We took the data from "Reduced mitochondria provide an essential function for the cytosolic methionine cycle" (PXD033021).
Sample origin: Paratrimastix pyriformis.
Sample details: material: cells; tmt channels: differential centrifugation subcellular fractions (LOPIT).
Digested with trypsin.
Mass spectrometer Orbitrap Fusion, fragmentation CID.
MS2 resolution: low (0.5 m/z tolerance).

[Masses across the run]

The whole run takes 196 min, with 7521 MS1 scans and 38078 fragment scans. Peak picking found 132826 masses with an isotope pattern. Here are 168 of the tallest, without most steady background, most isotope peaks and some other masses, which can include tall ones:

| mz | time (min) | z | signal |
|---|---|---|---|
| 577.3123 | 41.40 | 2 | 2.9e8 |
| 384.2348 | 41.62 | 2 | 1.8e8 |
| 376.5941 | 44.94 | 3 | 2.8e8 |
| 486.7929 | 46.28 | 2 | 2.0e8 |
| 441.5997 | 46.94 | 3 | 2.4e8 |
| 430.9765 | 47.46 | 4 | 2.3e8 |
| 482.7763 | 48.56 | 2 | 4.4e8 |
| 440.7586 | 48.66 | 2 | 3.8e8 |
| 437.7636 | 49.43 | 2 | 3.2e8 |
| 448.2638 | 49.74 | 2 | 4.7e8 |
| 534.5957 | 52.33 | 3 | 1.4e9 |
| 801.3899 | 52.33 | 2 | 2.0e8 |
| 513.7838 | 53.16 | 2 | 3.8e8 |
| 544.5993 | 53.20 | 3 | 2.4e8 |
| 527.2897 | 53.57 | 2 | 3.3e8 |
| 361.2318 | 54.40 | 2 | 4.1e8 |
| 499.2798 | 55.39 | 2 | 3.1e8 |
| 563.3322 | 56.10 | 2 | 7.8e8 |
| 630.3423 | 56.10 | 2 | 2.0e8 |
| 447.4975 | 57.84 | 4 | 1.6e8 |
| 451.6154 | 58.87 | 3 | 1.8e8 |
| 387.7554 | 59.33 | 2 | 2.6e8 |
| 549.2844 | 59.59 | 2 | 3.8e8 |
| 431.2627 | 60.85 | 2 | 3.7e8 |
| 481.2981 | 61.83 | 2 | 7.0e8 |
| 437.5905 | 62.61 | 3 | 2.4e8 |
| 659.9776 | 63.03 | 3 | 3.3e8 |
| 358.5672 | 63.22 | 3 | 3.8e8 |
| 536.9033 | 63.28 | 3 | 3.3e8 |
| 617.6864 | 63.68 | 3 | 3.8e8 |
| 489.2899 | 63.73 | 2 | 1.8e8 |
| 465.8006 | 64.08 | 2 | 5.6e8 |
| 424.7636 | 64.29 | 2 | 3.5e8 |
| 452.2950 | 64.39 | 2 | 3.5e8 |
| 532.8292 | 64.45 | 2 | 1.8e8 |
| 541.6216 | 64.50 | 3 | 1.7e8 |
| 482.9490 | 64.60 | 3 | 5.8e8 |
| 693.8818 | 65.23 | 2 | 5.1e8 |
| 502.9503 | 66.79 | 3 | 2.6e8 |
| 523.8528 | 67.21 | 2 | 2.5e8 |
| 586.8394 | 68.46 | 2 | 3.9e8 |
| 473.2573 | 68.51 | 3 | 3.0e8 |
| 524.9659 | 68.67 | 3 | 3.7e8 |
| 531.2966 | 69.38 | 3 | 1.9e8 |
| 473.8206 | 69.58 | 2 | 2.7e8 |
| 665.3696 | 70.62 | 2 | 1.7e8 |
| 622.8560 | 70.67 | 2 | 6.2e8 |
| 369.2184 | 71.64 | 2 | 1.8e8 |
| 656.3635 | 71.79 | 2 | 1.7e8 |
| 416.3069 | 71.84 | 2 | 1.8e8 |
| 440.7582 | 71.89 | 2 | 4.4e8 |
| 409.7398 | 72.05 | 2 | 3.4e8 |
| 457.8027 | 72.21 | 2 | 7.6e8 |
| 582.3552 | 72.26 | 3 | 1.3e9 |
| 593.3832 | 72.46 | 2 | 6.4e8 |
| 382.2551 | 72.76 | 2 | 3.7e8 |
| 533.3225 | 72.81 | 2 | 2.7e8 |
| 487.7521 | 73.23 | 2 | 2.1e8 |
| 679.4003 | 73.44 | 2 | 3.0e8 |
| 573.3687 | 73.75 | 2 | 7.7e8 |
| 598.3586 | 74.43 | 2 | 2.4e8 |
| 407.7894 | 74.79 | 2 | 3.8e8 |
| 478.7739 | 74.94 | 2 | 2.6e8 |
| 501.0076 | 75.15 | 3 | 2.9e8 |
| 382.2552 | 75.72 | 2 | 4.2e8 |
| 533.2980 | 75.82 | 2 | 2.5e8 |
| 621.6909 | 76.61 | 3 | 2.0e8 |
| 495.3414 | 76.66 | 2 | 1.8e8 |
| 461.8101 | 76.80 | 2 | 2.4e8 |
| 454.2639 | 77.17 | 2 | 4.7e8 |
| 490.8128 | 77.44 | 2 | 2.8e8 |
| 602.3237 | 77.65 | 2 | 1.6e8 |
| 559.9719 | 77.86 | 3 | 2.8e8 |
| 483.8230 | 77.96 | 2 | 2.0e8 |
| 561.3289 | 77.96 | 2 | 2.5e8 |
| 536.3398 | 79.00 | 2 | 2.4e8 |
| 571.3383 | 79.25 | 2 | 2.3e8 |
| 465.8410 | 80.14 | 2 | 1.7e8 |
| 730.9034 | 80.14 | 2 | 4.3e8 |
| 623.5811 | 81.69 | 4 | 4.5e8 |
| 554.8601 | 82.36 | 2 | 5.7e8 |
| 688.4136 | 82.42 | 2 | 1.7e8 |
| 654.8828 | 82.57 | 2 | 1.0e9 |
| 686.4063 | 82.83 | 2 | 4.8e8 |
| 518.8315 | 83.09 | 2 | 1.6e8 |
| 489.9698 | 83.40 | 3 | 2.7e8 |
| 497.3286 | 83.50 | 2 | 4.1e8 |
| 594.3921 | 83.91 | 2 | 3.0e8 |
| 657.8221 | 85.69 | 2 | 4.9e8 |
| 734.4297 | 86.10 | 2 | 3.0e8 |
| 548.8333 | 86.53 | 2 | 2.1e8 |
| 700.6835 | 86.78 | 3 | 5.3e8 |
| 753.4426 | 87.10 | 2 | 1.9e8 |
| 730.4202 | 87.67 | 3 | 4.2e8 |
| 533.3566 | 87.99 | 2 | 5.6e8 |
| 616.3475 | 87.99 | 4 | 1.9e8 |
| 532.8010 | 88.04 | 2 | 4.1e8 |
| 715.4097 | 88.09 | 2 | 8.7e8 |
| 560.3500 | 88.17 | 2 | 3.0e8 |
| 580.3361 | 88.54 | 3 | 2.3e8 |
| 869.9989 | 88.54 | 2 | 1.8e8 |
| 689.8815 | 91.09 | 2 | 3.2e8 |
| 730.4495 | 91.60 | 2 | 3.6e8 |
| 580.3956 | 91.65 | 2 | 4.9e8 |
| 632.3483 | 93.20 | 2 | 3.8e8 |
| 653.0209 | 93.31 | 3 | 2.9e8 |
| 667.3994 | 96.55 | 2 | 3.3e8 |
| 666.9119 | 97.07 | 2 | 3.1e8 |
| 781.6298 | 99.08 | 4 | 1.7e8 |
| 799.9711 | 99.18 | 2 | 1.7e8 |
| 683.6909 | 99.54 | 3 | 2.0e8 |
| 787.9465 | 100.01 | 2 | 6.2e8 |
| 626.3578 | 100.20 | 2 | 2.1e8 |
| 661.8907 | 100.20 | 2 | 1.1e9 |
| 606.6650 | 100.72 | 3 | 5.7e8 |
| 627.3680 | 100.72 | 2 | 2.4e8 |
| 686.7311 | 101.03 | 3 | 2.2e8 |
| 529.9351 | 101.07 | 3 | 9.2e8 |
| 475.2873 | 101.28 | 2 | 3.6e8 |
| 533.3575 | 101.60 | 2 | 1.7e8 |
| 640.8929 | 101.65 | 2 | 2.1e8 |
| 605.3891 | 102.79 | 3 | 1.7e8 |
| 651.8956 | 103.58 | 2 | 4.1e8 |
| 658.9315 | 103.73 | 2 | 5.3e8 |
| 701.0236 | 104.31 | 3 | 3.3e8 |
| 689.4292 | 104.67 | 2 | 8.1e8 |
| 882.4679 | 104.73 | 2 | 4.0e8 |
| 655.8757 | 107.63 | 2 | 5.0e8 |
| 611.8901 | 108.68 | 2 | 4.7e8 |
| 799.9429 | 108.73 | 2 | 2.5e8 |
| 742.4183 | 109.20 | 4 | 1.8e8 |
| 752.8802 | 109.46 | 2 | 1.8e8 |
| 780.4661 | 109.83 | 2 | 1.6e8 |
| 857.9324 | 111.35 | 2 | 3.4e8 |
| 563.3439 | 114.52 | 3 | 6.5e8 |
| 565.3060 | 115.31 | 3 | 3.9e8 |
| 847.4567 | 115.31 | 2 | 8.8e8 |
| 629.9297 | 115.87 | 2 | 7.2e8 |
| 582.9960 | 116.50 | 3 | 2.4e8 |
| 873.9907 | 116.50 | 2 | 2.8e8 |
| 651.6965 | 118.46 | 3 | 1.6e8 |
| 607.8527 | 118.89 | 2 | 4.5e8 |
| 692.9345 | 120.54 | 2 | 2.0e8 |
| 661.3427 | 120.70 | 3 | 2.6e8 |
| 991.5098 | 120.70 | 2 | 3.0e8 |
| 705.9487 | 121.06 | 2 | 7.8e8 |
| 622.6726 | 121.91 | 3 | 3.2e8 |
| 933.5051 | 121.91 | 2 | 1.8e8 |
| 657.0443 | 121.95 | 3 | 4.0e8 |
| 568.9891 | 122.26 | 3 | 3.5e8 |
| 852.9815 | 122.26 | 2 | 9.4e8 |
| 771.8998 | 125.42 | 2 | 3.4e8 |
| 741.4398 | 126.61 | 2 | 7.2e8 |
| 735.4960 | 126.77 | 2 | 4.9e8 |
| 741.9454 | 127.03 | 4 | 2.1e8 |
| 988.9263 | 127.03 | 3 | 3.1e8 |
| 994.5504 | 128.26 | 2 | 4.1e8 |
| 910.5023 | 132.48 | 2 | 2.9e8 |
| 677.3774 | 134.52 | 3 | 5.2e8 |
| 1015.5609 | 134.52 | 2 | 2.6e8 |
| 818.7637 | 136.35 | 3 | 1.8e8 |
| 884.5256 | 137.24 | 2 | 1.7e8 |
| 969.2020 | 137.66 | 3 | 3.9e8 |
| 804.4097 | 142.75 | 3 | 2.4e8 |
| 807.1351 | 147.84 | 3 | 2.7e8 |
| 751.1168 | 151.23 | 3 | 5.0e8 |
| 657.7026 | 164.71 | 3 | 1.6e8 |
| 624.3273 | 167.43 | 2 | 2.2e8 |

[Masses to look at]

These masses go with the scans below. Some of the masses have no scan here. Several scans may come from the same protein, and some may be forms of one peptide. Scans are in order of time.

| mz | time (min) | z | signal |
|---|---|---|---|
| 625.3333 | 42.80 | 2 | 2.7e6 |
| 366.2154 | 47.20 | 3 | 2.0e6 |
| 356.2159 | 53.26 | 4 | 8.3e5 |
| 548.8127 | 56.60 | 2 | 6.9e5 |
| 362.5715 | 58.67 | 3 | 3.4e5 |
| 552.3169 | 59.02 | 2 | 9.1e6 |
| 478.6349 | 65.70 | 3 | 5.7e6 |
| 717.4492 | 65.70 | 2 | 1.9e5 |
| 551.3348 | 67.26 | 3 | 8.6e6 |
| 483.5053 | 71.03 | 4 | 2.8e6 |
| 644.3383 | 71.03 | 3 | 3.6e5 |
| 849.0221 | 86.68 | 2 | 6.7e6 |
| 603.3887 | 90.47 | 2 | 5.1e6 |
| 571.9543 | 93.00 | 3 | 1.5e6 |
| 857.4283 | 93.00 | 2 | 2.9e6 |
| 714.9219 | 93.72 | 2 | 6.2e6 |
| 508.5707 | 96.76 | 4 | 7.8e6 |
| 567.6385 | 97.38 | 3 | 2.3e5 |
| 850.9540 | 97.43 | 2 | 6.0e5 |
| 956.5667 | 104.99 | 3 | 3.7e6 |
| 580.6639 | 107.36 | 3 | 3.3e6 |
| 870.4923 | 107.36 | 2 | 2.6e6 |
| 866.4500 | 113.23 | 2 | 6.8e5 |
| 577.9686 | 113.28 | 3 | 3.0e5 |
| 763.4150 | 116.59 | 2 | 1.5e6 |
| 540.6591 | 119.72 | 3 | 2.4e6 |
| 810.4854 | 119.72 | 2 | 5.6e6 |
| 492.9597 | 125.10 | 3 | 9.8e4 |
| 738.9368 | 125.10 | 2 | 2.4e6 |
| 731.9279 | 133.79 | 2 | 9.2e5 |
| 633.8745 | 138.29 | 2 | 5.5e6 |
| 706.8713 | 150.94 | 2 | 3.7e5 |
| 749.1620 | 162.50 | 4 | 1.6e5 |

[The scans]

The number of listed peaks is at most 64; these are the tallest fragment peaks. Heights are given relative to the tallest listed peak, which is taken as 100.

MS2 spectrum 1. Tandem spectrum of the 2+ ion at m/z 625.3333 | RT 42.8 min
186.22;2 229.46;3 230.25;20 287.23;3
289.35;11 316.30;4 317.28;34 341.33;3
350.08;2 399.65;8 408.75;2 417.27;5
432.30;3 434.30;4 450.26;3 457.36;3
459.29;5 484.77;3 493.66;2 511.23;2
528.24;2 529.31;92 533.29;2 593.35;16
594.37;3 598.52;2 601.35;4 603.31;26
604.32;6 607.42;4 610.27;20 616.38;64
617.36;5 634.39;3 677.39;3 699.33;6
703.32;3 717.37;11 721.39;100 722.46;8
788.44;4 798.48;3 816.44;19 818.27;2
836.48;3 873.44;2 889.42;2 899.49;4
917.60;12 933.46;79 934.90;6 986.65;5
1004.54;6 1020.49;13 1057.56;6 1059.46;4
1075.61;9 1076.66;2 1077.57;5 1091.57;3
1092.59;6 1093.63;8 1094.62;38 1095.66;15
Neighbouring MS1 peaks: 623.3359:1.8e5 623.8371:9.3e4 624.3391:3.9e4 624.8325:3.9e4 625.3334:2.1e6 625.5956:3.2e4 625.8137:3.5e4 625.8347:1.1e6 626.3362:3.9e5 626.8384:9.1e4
Candidates, best first:
1. (tmt)-SPDSTVTSAR - high
Marked peaks: [(721.39, "y7"), (529.31, "b3"), (933.46, "y9"), (317.28, "b1"), (816.44, "b6"), (917.60, "b7"), (289.35, "a1"), (717.37, "b5"), (1075.61, "b9"), (722.46, "y7 isotope"), (1004.54, "b8"), (699.33, "b5-H2O"), (1057.56, "b9-H2O"), (417.27, "y4-NH3"), (434.30, "y4"), (899.49, "b7-H2O"), (788.44, "a6"), (836.48, "y8"), (703.32, "y7-H2O"), (798.48, "b6-H2O"), (634.39, "y6"), (533.29, "y5"), (511.23, "b3-H2O"), (1076.66, "b9 isotope")]

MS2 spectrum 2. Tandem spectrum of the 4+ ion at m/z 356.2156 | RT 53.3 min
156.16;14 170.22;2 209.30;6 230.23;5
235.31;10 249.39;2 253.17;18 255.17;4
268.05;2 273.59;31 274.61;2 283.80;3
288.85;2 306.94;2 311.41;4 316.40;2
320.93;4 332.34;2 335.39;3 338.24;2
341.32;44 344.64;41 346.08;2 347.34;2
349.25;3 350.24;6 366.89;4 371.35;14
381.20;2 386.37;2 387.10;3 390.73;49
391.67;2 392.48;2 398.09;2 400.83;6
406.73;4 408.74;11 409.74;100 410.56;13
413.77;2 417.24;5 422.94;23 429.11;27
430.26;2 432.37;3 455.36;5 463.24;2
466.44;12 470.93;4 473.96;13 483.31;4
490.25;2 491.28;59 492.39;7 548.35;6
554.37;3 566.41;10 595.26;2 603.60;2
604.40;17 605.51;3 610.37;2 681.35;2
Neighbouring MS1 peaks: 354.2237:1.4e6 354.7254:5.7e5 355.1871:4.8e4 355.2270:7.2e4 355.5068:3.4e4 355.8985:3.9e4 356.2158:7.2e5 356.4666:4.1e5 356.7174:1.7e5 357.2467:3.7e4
Candidates, best first: unassigned

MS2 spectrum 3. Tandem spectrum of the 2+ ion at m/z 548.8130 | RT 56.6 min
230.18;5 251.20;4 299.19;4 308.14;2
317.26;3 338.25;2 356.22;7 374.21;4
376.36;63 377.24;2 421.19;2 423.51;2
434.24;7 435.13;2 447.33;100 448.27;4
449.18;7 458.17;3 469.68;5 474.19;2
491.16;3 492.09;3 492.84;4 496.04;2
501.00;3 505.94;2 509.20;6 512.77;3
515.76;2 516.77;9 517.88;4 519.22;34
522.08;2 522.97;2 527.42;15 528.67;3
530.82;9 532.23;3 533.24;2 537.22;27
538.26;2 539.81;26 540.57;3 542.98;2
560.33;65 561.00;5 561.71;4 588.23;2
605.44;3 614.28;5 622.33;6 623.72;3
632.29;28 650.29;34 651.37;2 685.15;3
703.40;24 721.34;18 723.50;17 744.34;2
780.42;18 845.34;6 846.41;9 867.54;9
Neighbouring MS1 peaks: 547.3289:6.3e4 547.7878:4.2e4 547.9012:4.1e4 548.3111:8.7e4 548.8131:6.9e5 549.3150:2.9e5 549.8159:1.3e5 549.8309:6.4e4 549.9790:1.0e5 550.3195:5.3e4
Candidates, best first:
1. TGASGYLAK(tmt) - high
Marked peaks: [(447.33, "y2"), (560.33, "y3"), (376.36, "y1"), (650.29, "b7"), (519.22, "b6-H2O"), (632.29, "b7-H2O"), (537.22, "b6"), (539.81, "precursor-H2O++"), (703.40, "b8-H2O"), (780.42, "y5"), (721.34, "b8"), (723.50, "y4"), (867.54, "y6"), (434.24, "y6++"), (356.22, "b5-H2O"), (509.20, "a6"), (622.33, "a7"), (230.18, "b3"), (299.19, "b4-H2O"), (448.27, "y2 isotope"), (374.21, "b5"), (317.26, "b4"), (377.24, "y1 isotope"), (651.37, "b7 isotope"), (538.26, "b6 isotope")]

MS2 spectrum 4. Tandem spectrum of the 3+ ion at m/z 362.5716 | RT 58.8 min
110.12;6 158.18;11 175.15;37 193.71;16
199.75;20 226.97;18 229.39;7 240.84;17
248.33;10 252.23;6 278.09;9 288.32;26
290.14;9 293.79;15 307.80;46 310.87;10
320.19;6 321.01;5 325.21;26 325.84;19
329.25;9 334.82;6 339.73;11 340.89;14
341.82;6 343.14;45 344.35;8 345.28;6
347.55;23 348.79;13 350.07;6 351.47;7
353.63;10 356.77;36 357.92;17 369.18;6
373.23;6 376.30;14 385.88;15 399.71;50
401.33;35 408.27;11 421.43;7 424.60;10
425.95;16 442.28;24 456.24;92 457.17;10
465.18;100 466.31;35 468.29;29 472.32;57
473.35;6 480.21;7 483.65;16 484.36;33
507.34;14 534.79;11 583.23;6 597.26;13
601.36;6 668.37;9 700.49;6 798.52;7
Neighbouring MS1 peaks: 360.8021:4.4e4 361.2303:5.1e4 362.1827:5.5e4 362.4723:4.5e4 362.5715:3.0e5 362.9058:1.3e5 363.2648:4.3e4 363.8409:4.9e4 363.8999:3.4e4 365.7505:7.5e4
Candidates, best first:
1. (tmt)-RVEALIR - medium
2. (tmt)-RVEALLR - very low
These differ only by I and L, which have the same mass.
Marked peaks under the best match: [(456.24, "b6++"), (472.32, "y4"), (399.71, "b5++"), (307.80, "b3++"), (343.14, "b4++"), (175.15, "y1"), (356.77, "precursor-H2O+++"), (401.33, "y3"), (288.32, "y2"), (193.71, "b1++"), (798.52, "b5"), (473.35, "y4 isotope"), (700.49, "y6"), (601.36, "y5")]

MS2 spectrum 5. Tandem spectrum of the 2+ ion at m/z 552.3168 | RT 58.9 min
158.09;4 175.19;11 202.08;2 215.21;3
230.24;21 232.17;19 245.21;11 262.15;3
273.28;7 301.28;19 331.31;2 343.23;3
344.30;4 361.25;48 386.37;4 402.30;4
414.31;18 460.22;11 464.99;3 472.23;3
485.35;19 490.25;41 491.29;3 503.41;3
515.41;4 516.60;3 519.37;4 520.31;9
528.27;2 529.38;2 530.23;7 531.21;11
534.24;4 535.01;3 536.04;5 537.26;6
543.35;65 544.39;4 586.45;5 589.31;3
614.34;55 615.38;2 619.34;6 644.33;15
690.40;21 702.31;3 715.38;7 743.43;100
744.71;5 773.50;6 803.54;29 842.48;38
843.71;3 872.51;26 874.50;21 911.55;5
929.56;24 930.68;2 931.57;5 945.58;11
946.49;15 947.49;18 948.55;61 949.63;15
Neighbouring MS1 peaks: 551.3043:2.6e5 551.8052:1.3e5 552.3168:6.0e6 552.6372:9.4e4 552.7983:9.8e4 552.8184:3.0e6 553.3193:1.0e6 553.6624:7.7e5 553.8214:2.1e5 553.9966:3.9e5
Candidates, best first:
1. (tmt)-ALAEEVSR - high
Marked peaks: [(743.43, "b5"), (543.35, "precursor-H2O++"), (614.34, "b4"), (361.25, "y3"), (490.25, "y4"), (842.48, "b6"), (803.54, "y7"), (929.56, "b7"), (690.40, "y6"), (485.35, "b3"), (301.28, "b1"), (414.31, "b2"), (175.19, "y1"), (245.21, "y2-NH3"), (273.28, "a1"), (619.34, "y5"), (911.55, "b7-H2O"), (586.45, "a4"), (158.09, "y1-NH3"), (344.30, "y3-NH3"), (386.37, "a2"), (402.30, "y7++"), (343.23, "y3-H2O"), (491.29, "y4 isotope"), (262.15, "y2"), (472.23, "y4-H2O"), (615.38, "b4 isotope"), (930.68, "b7 isotope")]

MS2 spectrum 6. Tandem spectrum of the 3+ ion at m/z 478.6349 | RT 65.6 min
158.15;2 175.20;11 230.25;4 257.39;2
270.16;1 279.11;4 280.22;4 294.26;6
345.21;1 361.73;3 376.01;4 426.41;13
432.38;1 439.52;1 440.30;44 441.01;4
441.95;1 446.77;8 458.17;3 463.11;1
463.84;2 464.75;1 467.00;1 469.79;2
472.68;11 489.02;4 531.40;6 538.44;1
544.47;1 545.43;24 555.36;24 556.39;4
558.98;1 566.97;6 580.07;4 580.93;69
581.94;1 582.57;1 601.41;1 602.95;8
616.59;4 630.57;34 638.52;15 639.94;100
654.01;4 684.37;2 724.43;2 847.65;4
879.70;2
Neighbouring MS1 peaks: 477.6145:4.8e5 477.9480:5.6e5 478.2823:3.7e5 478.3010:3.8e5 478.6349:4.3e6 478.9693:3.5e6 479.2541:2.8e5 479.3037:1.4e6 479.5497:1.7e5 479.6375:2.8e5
Candidates, best first:
1. (tmt)-K(tmt)YEPLAVR - high
Marked peaks: [(580.93, "b6++"), (440.30, "b3++"), (630.57, "b7++"), (545.43, "b5++"), (555.36, "y5"), (175.20, "y1"), (472.68, "precursor-H2O+++"), (294.26, "b1++"), (376.01, "b2++"), (847.65, "y7"), (489.02, "b4++"), (556.39, "y5 isotope"), (458.17, "y4"), (684.37, "y6")]

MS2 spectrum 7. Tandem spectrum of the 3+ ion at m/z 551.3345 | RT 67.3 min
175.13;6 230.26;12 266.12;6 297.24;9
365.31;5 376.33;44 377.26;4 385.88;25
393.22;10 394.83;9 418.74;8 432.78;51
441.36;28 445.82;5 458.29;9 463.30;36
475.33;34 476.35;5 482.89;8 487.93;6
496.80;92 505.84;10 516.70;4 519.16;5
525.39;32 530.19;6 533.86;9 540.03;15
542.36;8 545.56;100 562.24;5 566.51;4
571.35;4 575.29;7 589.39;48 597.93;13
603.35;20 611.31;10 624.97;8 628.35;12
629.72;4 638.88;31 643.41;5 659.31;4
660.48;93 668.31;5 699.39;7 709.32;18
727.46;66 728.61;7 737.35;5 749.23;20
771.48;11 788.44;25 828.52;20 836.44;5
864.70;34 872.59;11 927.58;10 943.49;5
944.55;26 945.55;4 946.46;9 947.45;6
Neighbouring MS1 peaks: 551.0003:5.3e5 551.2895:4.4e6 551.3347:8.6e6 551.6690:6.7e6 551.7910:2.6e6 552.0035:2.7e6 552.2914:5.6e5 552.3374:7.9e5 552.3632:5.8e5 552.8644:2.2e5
Candidates, best first:
1. (tmt)-VELGVHQGQVK(tmt) - high
Marked peaks: [(545.56, "precursor-H2O+++"), (660.48, "y4"), (496.80, "b7++"), (727.46, "b5"), (432.78, "b6++"), (589.39, "b9++"), (376.33, "y1"), (463.30, "y6++"), (475.33, "y2"), (525.39, "b8++"), (638.88, "b10++"), (788.44, "y5"), (603.35, "y3"), (597.93, "y9++"), (628.35, "b4"), (771.48, "y5-NH3"), (458.29, "b2"), (394.83, "y5++"), (728.61, "b5 isotope"), (476.35, "y2 isotope"), (643.41, "y4-NH3"), (571.35, "b3"), (377.26, "y1 isotope")]

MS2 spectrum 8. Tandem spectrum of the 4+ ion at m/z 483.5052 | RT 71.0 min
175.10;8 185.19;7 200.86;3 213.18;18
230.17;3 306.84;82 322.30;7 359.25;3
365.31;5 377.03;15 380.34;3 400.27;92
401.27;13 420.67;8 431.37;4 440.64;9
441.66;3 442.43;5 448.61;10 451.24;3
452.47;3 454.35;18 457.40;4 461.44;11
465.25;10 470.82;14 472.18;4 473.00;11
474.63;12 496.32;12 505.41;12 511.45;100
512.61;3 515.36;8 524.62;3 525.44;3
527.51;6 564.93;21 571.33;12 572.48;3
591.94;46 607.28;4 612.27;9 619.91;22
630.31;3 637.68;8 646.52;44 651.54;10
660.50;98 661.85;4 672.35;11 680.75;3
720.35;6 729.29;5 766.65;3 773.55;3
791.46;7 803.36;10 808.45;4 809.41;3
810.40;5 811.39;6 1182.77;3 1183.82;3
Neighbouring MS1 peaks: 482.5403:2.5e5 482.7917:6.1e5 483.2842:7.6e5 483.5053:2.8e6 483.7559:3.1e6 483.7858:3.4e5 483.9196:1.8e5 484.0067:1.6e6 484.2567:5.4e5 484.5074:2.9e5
Candidates, best first:
1. (tmt)-LVETMHLEHPDPQR - high
Marked peaks: [(511.45, "b11+++"), (660.50, "b9++"), (400.27, "y3"), (306.84, "y5++"), (591.94, "b8++"), (564.93, "y9++"), (454.35, "y11+++"), (377.03, "y9+++"), (470.82, "b6++"), (401.27, "y3 isotope"), (496.32, "y8++"), (571.33, "b3"), (672.35, "b4"), (473.00, "b10+++"), (803.36, "b5"), (651.54, "b9-H2O++"), (440.64, "b9+++"), (612.27, "y5"), (515.36, "y4"), (175.10, "y1"), (527.51, "b7++"), (442.43, "b2"), (630.31, "y10++"), (680.75, "y11++"), (572.48, "b3 isotope"), (1182.77, "b8")]

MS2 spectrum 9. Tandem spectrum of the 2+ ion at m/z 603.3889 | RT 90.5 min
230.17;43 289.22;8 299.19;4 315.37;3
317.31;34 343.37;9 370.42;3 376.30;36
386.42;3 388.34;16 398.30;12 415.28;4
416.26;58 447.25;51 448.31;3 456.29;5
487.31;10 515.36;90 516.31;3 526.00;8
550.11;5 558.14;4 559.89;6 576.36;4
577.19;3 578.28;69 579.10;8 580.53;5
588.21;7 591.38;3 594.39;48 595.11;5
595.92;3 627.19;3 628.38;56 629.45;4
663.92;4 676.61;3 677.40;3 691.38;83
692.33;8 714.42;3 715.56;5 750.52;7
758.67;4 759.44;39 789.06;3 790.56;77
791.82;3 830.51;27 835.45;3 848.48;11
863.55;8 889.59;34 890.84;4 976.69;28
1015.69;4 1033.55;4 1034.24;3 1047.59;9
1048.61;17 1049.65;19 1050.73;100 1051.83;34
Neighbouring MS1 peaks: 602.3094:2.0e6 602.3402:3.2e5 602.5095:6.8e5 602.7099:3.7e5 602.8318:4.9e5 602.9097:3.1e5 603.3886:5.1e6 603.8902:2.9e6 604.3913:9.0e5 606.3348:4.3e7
Candidates, best first:
1. (tmt)-SVVLMAK(tmt) - high
Marked peaks: [(515.36, "b3"), (691.38, "y4"), (790.56, "y5"), (578.28, "y3"), (416.26, "b2"), (628.38, "b4"), (447.25, "y2"), (594.39, "precursor-H2O++"), (759.44, "b5"), (376.30, "y1"), (317.31, "b1"), (889.59, "y6"), (830.51, "b6"), (388.34, "a2"), (398.30, "b2-H2O"), (487.31, "a3"), (579.10, "y3 isotope"), (692.33, "y4 isotope"), (289.22, "a1"), (629.45, "b4 isotope"), (448.31, "y2 isotope"), (516.31, "b3 isotope")]

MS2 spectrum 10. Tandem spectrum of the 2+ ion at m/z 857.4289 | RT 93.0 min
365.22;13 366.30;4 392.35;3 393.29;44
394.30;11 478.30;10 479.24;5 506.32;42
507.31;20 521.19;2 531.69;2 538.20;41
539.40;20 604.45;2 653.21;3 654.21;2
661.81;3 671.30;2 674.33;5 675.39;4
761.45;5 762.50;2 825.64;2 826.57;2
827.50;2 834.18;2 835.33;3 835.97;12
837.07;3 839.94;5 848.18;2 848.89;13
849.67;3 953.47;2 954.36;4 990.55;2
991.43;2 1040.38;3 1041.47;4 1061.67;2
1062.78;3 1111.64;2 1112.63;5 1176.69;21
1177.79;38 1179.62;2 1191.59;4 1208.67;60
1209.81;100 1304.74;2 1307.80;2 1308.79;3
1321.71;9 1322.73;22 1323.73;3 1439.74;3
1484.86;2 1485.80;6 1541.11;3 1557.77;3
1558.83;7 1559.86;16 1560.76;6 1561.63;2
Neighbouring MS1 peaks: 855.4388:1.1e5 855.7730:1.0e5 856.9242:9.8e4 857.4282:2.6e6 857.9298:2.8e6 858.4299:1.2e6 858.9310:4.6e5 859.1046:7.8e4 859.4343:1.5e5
Candidates, best first:
1. (tmt)-YLPASTQADMMTR - high
Marked peaks: [(1208.67, "y11"), (393.29, "b1"), (506.32, "b2"), (538.20, "y4"), (1176.69, "b9"), (365.22, "a1"), (394.30, "b1 isotope"), (478.30, "a2"), (1321.71, "y12"), (674.33, "b4"), (761.45, "b5"), (1191.59, "y11-NH3"), (653.21, "y5"), (835.33, "y7-NH3"), (1040.38, "y9"), (1111.64, "y10"), (762.50, "b5 isotope"), (1061.67, "b8"), (1307.80, "b10"), (990.55, "b7"), (953.47, "y8"), (654.21, "y5 isotope")]

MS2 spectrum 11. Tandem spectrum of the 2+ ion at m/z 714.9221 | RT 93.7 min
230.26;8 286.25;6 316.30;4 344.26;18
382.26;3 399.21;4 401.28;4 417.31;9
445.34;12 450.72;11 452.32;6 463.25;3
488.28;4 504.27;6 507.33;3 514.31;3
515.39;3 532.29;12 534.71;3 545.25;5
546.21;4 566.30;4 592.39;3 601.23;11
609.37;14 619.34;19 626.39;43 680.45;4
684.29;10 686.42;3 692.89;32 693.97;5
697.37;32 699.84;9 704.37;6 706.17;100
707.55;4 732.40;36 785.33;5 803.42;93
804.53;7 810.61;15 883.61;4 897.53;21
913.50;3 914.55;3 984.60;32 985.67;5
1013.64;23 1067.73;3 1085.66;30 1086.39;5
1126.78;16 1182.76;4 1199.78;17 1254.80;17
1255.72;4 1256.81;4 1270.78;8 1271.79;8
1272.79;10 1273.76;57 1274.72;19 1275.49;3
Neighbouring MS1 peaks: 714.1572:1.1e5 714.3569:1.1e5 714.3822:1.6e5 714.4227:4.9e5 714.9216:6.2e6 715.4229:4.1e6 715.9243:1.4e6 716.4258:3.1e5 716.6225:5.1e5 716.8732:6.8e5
Candidates, best first:
1. (tmt)-NTSSLAPLLQR - high
Marked peaks: [(706.17, "precursor-H2O++"), (803.42, "b6"), (626.39, "y5"), (732.40, "b5"), (697.37, "y6"), (984.60, "y9"), (1085.66, "y10"), (1013.64, "b8"), (897.53, "y8"), (619.34, "b4"), (344.26, "b1"), (1254.80, "b10"), (1126.78, "b9"), (810.61, "y7"), (609.37, "y5-NH3"), (445.34, "b2"), (532.29, "b3"), (601.23, "b4-H2O"), (417.31, "a2"), (804.53, "b6 isotope"), (286.25, "y2-NH3"), (504.27, "a3"), (680.45, "y6-NH3"), (316.30, "a1"), (399.21, "y3-NH3"), (1255.72, "b10 isotope"), (883.61, "b7-NH3"), (515.39, "b3-NH3"), (514.31, "b3-H2O"), (1067.73, "y10-H2O")]

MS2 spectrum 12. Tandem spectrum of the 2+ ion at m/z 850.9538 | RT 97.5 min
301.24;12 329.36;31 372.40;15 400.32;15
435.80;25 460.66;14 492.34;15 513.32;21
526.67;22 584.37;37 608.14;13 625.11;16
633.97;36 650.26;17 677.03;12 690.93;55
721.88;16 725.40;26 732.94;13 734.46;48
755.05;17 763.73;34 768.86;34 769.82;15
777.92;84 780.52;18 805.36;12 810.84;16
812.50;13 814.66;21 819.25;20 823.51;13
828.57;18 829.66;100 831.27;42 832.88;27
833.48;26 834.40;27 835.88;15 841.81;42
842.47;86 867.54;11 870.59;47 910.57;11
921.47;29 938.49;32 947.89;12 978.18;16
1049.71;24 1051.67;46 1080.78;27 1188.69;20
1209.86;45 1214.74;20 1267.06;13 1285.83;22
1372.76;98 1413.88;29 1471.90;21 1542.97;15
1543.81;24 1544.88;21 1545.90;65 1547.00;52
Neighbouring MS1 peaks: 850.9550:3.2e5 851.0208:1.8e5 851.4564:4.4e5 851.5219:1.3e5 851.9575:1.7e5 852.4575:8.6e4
Candidates, best first:
1. (tmt)-VYC(cam)QSALYAQLR - high
Marked peaks: [(1372.76, "y11"), (1051.67, "b7"), (1209.86, "y10"), (841.81, "precursor-H2O++"), (763.73, "y6"), (938.49, "b6"), (329.36, "b1"), (921.47, "y8 or b6-NH3"), (1413.88, "b10"), (834.40, "y7"), (1049.71, "y9"), (1285.83, "b9"), (1214.74, "b8"), (780.52, "b4"), (650.26, "y5"), (492.34, "b2"), (301.24, "a1"), (867.54, "b5")]

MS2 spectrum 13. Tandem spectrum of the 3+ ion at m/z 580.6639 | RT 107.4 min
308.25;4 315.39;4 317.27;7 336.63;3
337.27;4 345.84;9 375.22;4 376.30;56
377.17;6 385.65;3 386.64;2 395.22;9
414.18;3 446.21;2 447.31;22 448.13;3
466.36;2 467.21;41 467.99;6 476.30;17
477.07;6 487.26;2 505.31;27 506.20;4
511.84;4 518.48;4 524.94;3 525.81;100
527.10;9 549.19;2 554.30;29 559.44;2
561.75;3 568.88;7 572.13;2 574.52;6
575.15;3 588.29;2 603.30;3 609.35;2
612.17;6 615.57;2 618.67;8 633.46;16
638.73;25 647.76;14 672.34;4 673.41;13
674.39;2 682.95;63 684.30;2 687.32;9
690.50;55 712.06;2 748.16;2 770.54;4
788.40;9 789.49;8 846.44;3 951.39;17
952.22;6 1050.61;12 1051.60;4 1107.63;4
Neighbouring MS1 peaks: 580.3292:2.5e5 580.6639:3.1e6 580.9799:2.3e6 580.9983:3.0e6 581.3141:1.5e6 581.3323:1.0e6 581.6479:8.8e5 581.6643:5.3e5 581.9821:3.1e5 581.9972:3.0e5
Candidates, best first:
1. (tmt)-MNIVTYVGQEK(tmt) - high
Marked peaks: [(525.81, "b7++"), (682.95, "b10++"), (376.30, "y1"), (690.50, "y4 or y10++"), (467.21, "b6-H2O++"), (554.30, "b8++"), (505.31, "y2"), (447.31, "a2"), (476.30, "b6++"), (951.39, "b6"), (633.46, "y3 or y9++"), (673.41, "y4-NH3"), (1050.61, "b7"), (687.32, "b4"), (345.84, "y4++"), (788.40, "b5"), (395.22, "y5++ or b5++"), (527.10, "y7++"), (618.67, "b9++"), (317.27, "y3++"), (952.22, "b6 isotope"), (377.17, "y1 isotope"), (1107.63, "b8"), (672.34, "y4-H2O"), (770.54, "b5-H2O"), (506.20, "y2 isotope"), (1051.60, "b7 isotope"), (487.26, "y2-H2O"), (674.39, "y4-NH3 isotope")]

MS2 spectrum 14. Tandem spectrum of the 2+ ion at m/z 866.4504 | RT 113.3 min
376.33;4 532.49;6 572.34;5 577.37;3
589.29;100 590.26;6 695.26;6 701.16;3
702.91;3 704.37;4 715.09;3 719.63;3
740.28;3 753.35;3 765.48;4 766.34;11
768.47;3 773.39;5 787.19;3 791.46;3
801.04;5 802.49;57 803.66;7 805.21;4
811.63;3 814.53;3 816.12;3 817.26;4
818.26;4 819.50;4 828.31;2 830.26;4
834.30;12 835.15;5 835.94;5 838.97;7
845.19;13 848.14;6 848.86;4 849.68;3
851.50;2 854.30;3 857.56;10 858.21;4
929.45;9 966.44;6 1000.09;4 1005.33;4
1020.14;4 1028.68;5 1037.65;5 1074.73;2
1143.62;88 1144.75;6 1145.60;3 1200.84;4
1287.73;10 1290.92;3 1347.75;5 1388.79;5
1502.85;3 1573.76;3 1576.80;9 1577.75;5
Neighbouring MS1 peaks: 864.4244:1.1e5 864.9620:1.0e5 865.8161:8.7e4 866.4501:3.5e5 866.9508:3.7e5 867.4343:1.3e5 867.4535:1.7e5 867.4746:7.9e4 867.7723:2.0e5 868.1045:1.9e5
Candidates, best first:
1. (tmt)-NTSYAYVDFGPLR - high
Marked peaks: [(589.29, "y5"), (1143.62, "b8"), (766.34, "b5"), (857.56, "precursor-H2O++"), (1287.73, "y11"), (929.45, "b6"), (590.26, "y5 isotope"), (1144.75, "b8 isotope"), (532.49, "b3"), (966.44, "y8"), (1028.68, "b7"), (1388.79, "y12"), (1037.65, "y9"), (1347.75, "b10"), (704.37, "y6"), (1200.84, "y10")]

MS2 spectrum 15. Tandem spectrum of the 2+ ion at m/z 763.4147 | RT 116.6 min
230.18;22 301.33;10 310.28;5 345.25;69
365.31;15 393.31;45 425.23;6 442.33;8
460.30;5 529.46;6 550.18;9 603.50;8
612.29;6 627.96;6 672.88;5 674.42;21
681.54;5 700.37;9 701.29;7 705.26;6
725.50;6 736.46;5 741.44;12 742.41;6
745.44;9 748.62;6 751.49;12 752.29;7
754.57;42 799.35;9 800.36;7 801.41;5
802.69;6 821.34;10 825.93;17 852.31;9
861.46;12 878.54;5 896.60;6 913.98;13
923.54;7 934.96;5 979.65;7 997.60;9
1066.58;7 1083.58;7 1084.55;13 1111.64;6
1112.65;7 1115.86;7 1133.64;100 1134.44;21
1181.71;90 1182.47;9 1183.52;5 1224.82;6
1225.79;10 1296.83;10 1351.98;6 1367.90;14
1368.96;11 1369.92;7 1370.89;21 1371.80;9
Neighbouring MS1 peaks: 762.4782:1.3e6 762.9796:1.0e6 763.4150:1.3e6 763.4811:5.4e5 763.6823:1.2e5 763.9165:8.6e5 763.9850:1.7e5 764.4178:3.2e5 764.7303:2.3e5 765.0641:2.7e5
Candidates, best first:
1. (tmt)-YPLAFGTSN(deam)GLR - high
Marked peaks: [(1133.64, "y11"), (1181.71, "b9"), (345.25, "y3"), (393.31, "b1"), (754.57, "precursor-H2O++"), (674.42, "b4"), (365.31, "a1"), (852.31, "y8"), (603.50, "b3"), (442.33, "y4-H2O"), (923.54, "y9"), (979.65, "b7"), (1066.58, "b8"), (705.26, "y7"), (460.30, "y4"), (878.54, "b6")]

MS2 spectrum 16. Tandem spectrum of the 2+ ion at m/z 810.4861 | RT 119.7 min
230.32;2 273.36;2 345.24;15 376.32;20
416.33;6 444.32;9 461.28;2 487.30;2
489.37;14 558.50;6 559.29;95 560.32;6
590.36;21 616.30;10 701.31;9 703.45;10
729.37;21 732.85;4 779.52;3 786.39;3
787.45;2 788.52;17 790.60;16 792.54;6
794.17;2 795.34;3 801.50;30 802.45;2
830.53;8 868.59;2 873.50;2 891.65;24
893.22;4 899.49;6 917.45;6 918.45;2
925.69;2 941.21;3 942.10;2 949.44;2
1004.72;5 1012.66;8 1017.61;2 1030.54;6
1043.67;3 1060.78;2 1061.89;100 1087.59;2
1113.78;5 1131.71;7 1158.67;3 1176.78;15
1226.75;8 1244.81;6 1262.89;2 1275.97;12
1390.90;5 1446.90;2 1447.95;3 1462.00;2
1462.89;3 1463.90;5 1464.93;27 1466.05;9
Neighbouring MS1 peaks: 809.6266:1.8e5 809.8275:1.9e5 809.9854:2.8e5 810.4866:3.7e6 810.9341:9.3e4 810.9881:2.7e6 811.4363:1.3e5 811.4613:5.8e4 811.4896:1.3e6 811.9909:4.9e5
Candidates, best first:
1. (tmt)-DVDGLTSLTLK(tmt) - high
Marked peaks: [(1061.89, "y8"), (559.29, "b3"), (801.50, "precursor-H2O++"), (891.65, "y6"), (729.37, "b5"), (590.36, "y3"), (376.32, "y1"), (790.60, "y5"), (345.24, "b1"), (1176.78, "y9"), (489.37, "y2"), (1275.97, "y10"), (703.45, "y4"), (616.30, "b4"), (444.32, "b2"), (830.53, "b6"), (1012.66, "b8-H2O"), (1226.75, "b10-H2O"), (1131.71, "b9"), (1244.81, "b10"), (416.33, "a2"), (560.32, "b3 isotope"), (1030.54, "b8"), (899.49, "b7-H2O"), (917.45, "b7"), (1113.78, "b9-H2O"), (1004.72, "y7"), (1043.67, "y8-H2O"), (1158.67, "y9-H2O"), (918.45, "b7 isotope")]

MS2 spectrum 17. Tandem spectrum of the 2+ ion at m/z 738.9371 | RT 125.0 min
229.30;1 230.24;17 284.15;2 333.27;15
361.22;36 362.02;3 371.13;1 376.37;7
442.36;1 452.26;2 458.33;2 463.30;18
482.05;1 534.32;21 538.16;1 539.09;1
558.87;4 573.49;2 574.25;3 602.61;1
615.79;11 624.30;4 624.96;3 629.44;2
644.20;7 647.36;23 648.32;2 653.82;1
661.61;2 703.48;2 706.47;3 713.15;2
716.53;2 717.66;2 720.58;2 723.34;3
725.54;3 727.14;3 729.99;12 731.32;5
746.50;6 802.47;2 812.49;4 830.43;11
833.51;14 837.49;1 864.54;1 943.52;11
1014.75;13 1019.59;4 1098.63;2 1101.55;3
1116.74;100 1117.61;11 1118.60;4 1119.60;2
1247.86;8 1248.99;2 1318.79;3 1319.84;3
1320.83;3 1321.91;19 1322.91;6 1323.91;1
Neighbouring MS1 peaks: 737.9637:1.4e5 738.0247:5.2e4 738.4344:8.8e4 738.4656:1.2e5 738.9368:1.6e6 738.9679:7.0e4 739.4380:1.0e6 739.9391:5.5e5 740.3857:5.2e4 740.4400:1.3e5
Candidates, best first:
1. (tmt)-MPWSVLASK(tmt) - high
Marked peaks: [(1116.74, "y8"), (361.22, "b1"), (647.36, "y4"), (534.32, "y3"), (463.30, "y2"), (333.27, "a1"), (833.51, "y6"), (1014.75, "b7"), (729.99, "precursor-H2O++"), (943.52, "b6"), (1117.61, "y8 isotope"), (830.43, "b5"), (376.37, "y1"), (644.20, "b3"), (746.50, "y5"), (731.32, "b4"), (558.87, "y8++"), (1019.59, "y7"), (812.49, "b5-H2O"), (1101.55, "b8"), (458.33, "b2"), (802.47, "a5"), (1098.63, "y8-H2O"), (648.32, "y4 isotope"), (629.44, "y4-H2O")]

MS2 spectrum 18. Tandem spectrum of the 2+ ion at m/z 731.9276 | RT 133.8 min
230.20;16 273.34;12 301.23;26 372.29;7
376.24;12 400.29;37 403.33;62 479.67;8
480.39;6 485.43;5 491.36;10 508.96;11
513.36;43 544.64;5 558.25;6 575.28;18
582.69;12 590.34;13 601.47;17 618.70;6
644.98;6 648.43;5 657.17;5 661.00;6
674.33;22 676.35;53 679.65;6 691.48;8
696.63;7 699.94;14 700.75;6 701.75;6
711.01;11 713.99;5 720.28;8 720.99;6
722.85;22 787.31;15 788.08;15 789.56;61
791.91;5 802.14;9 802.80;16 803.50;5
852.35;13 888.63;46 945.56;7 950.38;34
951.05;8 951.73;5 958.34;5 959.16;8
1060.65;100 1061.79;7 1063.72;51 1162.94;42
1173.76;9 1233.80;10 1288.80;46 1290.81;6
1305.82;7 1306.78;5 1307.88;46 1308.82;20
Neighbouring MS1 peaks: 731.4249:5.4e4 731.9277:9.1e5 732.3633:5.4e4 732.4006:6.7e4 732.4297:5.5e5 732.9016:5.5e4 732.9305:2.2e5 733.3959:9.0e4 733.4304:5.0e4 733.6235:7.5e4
Candidates, best first:
1. (tmt)-AVLYLVGDLDR - high
Marked peaks: [(1060.65, "b8"), (403.33, "y3"), (789.56, "b5"), (676.35, "b4"), (1063.72, "y9"), (1288.80, "b10"), (888.63, "b6"), (513.36, "b3"), (400.29, "b2"), (950.38, "y8"), (301.23, "b1"), (674.33, "y6"), (722.85, "precursor-H2O++"), (575.28, "y5"), (787.31, "y7"), (273.34, "a1"), (1173.76, "b9"), (372.29, "a2"), (945.56, "b7"), (1061.79, "b8 isotope"), (558.25, "y5-NH3"), (648.43, "a4"), (485.43, "a3")]

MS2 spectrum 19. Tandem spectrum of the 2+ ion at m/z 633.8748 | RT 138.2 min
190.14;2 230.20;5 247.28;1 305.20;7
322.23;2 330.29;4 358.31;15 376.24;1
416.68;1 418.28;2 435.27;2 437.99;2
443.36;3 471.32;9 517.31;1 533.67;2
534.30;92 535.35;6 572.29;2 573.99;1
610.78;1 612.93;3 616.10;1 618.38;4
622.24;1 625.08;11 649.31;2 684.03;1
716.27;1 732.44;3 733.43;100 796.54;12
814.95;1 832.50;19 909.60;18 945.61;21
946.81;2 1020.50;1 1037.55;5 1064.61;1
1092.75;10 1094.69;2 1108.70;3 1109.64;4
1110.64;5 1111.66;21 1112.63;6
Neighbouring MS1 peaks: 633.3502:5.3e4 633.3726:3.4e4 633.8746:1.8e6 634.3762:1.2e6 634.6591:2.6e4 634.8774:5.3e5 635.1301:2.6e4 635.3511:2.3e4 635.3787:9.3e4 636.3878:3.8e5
Candidates, best first:
1. (tmt)-QIFDVIFR - high
Marked peaks: [(733.43, "b4"), (534.30, "y4"), (945.61, "b6"), (832.50, "b5"), (909.60, "y7"), (358.31, "b1"), (796.54, "y6"), (625.08, "precursor-H2O++"), (1092.75, "b7"), (471.32, "b2"), (305.20, "y2-NH3"), (535.35, "y4 isotope"), (330.29, "a1"), (618.38, "b3"), (443.36, "a2"), (435.27, "y3"), (649.31, "y5"), (322.23, "y2")]

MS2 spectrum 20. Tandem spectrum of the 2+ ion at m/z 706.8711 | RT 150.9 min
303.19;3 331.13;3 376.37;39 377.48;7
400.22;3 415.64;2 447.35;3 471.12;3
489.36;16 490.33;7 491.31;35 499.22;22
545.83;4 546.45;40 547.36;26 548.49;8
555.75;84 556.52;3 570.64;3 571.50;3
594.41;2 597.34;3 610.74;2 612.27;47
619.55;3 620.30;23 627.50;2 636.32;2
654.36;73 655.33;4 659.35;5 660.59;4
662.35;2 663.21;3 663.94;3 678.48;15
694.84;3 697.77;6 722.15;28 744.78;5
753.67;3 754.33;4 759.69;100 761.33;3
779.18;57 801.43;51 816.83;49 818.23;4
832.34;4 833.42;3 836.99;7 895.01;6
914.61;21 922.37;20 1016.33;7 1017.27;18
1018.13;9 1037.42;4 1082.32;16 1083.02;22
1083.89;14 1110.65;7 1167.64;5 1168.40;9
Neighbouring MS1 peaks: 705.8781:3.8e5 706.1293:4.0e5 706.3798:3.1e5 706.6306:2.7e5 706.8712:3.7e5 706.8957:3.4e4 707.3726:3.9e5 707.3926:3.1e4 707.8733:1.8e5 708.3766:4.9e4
Candidates, best first:
1. (ac)-MEPVLFYDK(tmt) - high
Marked peaks: [(555.75, "y7++"), (654.36, "y3"), (801.43, "y4"), (612.27, "b5"), (376.37, "y1"), (491.31, "y2"), (620.30, "y8++"), (499.22, "b4"), (914.61, "y5"), (922.37, "b7"), (377.48, "y1 isotope"), (1110.65, "y7"), (655.33, "y3 isotope"), (1037.42, "b8"), (400.22, "b3"), (303.19, "b2"), (636.32, "y3-H2O"), (594.41, "b5-H2O")]

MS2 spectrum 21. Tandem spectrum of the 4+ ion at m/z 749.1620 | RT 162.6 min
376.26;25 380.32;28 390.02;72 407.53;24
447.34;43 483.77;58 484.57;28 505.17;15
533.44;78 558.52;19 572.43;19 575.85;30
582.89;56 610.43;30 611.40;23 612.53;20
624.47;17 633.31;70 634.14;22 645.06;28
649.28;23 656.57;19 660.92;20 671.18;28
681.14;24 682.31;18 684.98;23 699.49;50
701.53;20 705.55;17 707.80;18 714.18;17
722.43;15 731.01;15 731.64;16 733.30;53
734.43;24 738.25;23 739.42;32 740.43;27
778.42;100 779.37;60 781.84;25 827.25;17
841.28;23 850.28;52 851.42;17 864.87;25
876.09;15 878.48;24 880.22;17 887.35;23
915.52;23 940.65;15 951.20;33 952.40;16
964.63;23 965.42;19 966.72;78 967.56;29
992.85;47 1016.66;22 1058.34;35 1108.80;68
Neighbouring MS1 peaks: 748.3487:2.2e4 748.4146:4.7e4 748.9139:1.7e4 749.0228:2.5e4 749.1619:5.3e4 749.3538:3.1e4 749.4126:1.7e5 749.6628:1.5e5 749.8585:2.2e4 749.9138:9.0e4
Candidates, best first:
1. (tmt)-MPQLPAVVVTNDWYTGLTPAYAK(tmt) - high
Marked peaks: [(778.42, "y5"), (966.72, "b7"), (390.02, "y5++"), (1108.80, "b18++"), (779.37, "y5 isotope"), (699.49, "b4"), (992.85, "y7 or b16-H2O++"), (447.34, "y2"), (1058.34, "b17++"), (610.43, "y3"), (967.56, "b7 isotope"), (864.87, "y13++"), (376.26, "y1"), (915.52, "y14++"), (841.28, "b13++")]

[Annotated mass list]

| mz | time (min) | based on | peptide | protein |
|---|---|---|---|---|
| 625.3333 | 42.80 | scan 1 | (tmt)-SPDSTVTSAR | Glycosyl group 1 family protein (A0ABQ8UA14) |
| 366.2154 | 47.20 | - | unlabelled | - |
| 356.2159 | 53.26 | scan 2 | unlabelled | - |
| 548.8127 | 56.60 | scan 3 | TGASGYLAK(tmt) | Glycosyl group 1 family protein (A0ABQ8UA14) |
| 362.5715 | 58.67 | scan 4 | (tmt)-RVEALIR (I or L uncertain) | Glycosyl group 1 family protein (A0ABQ8UA14) |
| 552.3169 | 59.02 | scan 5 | (tmt)-ALAEEVSR | Glycosyl group 1 family protein (A0ABQ8UA14) |
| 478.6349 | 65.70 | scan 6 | (tmt)-K(tmt)YEPLAVR | Glycosyl group 1 family protein (A0ABQ8UA14) |
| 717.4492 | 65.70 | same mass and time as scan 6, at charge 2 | (tmt)-K(tmt)YEPLAVR | Glycosyl group 1 family protein (A0ABQ8UA14) |
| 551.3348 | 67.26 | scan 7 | (tmt)-VELGVHQGQVK(tmt) | Glycosyl group 1 family protein (A0ABQ8UA14) |
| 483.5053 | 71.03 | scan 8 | (tmt)-LVETMHLEHPDPQR | Glycosyl group 1 family protein (A0ABQ8UA14) |
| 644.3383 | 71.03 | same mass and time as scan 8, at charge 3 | (tmt)-LVETMHLEHPDPQR | Glycosyl group 1 family protein (A0ABQ8UA14) |
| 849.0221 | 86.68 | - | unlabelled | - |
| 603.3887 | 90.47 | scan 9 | (tmt)-SVVLMAK(tmt) | Glycosyl group 1 family protein (A0ABQ8UA14) |
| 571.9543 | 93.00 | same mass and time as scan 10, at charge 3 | (tmt)-YLPASTQADMMTR | Glycosyl group 1 family protein (A0ABQ8UA14) |
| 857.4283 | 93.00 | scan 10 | (tmt)-YLPASTQADMMTR | Glycosyl group 1 family protein (A0ABQ8UA14) |
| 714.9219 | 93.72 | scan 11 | (tmt)-NTSSLAPLLQR | Glycosyl group 1 family protein (A0ABQ8UA14) |
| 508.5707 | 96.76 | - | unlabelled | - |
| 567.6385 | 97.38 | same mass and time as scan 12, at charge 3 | (tmt)-VYC(cam)QSALYAQLR | Glycosyl group 1 family protein (A0ABQ8UA14) |
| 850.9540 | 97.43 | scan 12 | (tmt)-VYC(cam)QSALYAQLR | Glycosyl group 1 family protein (A0ABQ8UA14) |
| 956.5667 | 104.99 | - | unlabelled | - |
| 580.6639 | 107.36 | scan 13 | (tmt)-MNIVTYVGQEK(tmt) | Glycosyl group 1 family protein (A0ABQ8UA14) |
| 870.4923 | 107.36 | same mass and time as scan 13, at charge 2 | (tmt)-MNIVTYVGQEK(tmt) | Glycosyl group 1 family protein (A0ABQ8UA14) |
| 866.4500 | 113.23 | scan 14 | (tmt)-NTSYAYVDFGPLR | Glycosyl group 1 family protein (A0ABQ8UA14) |
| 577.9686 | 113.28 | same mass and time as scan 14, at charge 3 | (tmt)-NTSYAYVDFGPLR | Glycosyl group 1 family protein (A0ABQ8UA14) |
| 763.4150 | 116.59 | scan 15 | (tmt)-YPLAFGTSN(deam)GLR | Glycosyl group 1 family protein (A0ABQ8UA14) |
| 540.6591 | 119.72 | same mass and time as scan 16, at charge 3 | (tmt)-DVDGLTSLTLK(tmt) | Glycosyl group 1 family protein (A0ABQ8UA14) |
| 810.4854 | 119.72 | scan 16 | (tmt)-DVDGLTSLTLK(tmt) | Glycosyl group 1 family protein (A0ABQ8UA14) |
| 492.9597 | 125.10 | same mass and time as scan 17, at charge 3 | (tmt)-MPWSVLASK(tmt) | Glycosyl group 1 family protein (A0ABQ8UA14) |
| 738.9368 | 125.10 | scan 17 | (tmt)-MPWSVLASK(tmt) | Glycosyl group 1 family protein (A0ABQ8UA14) |
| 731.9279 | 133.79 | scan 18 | (tmt)-AVLYLVGDLDR | Glycosyl group 1 family protein (A0ABQ8UA14) |
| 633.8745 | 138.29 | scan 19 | (tmt)-QIFDVIFR | Glycosyl group 1 family protein (A0ABQ8UA14) |
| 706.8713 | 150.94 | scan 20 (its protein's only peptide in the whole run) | (ac)-MEPVLFYDK(tmt) | GTP cyclohydrolase II (A0ABQ8USU8) (rests on one peptide) |
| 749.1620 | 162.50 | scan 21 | (tmt)-MPQLPAVVVTNDWYTGLTPAYAK(tmt) | Glycosyl group 1 family protein (A0ABQ8UA14) |

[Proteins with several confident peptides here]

- Scans 1, 3, 4, 5, 6, 7, 8, 9, 10, 11, 12, 13, 14, 15, 16, 17, 18, 19 and 21: 19 peptides of Glycosyl group 1 family protein (PAPYR_8754, A0ABQ8UA14). These scans cover residues 103-110, 121-131, 559-567, 680-687, 1538-1550, 1610-1622, 1630-1639, 1751-1764, 2003-2013, 2083-2090, 2143-2151, 2158-2179, 2207-2213, 2222-2244, 2327-2349, 2559-2570 and 2597-2603 of its 2661 residues.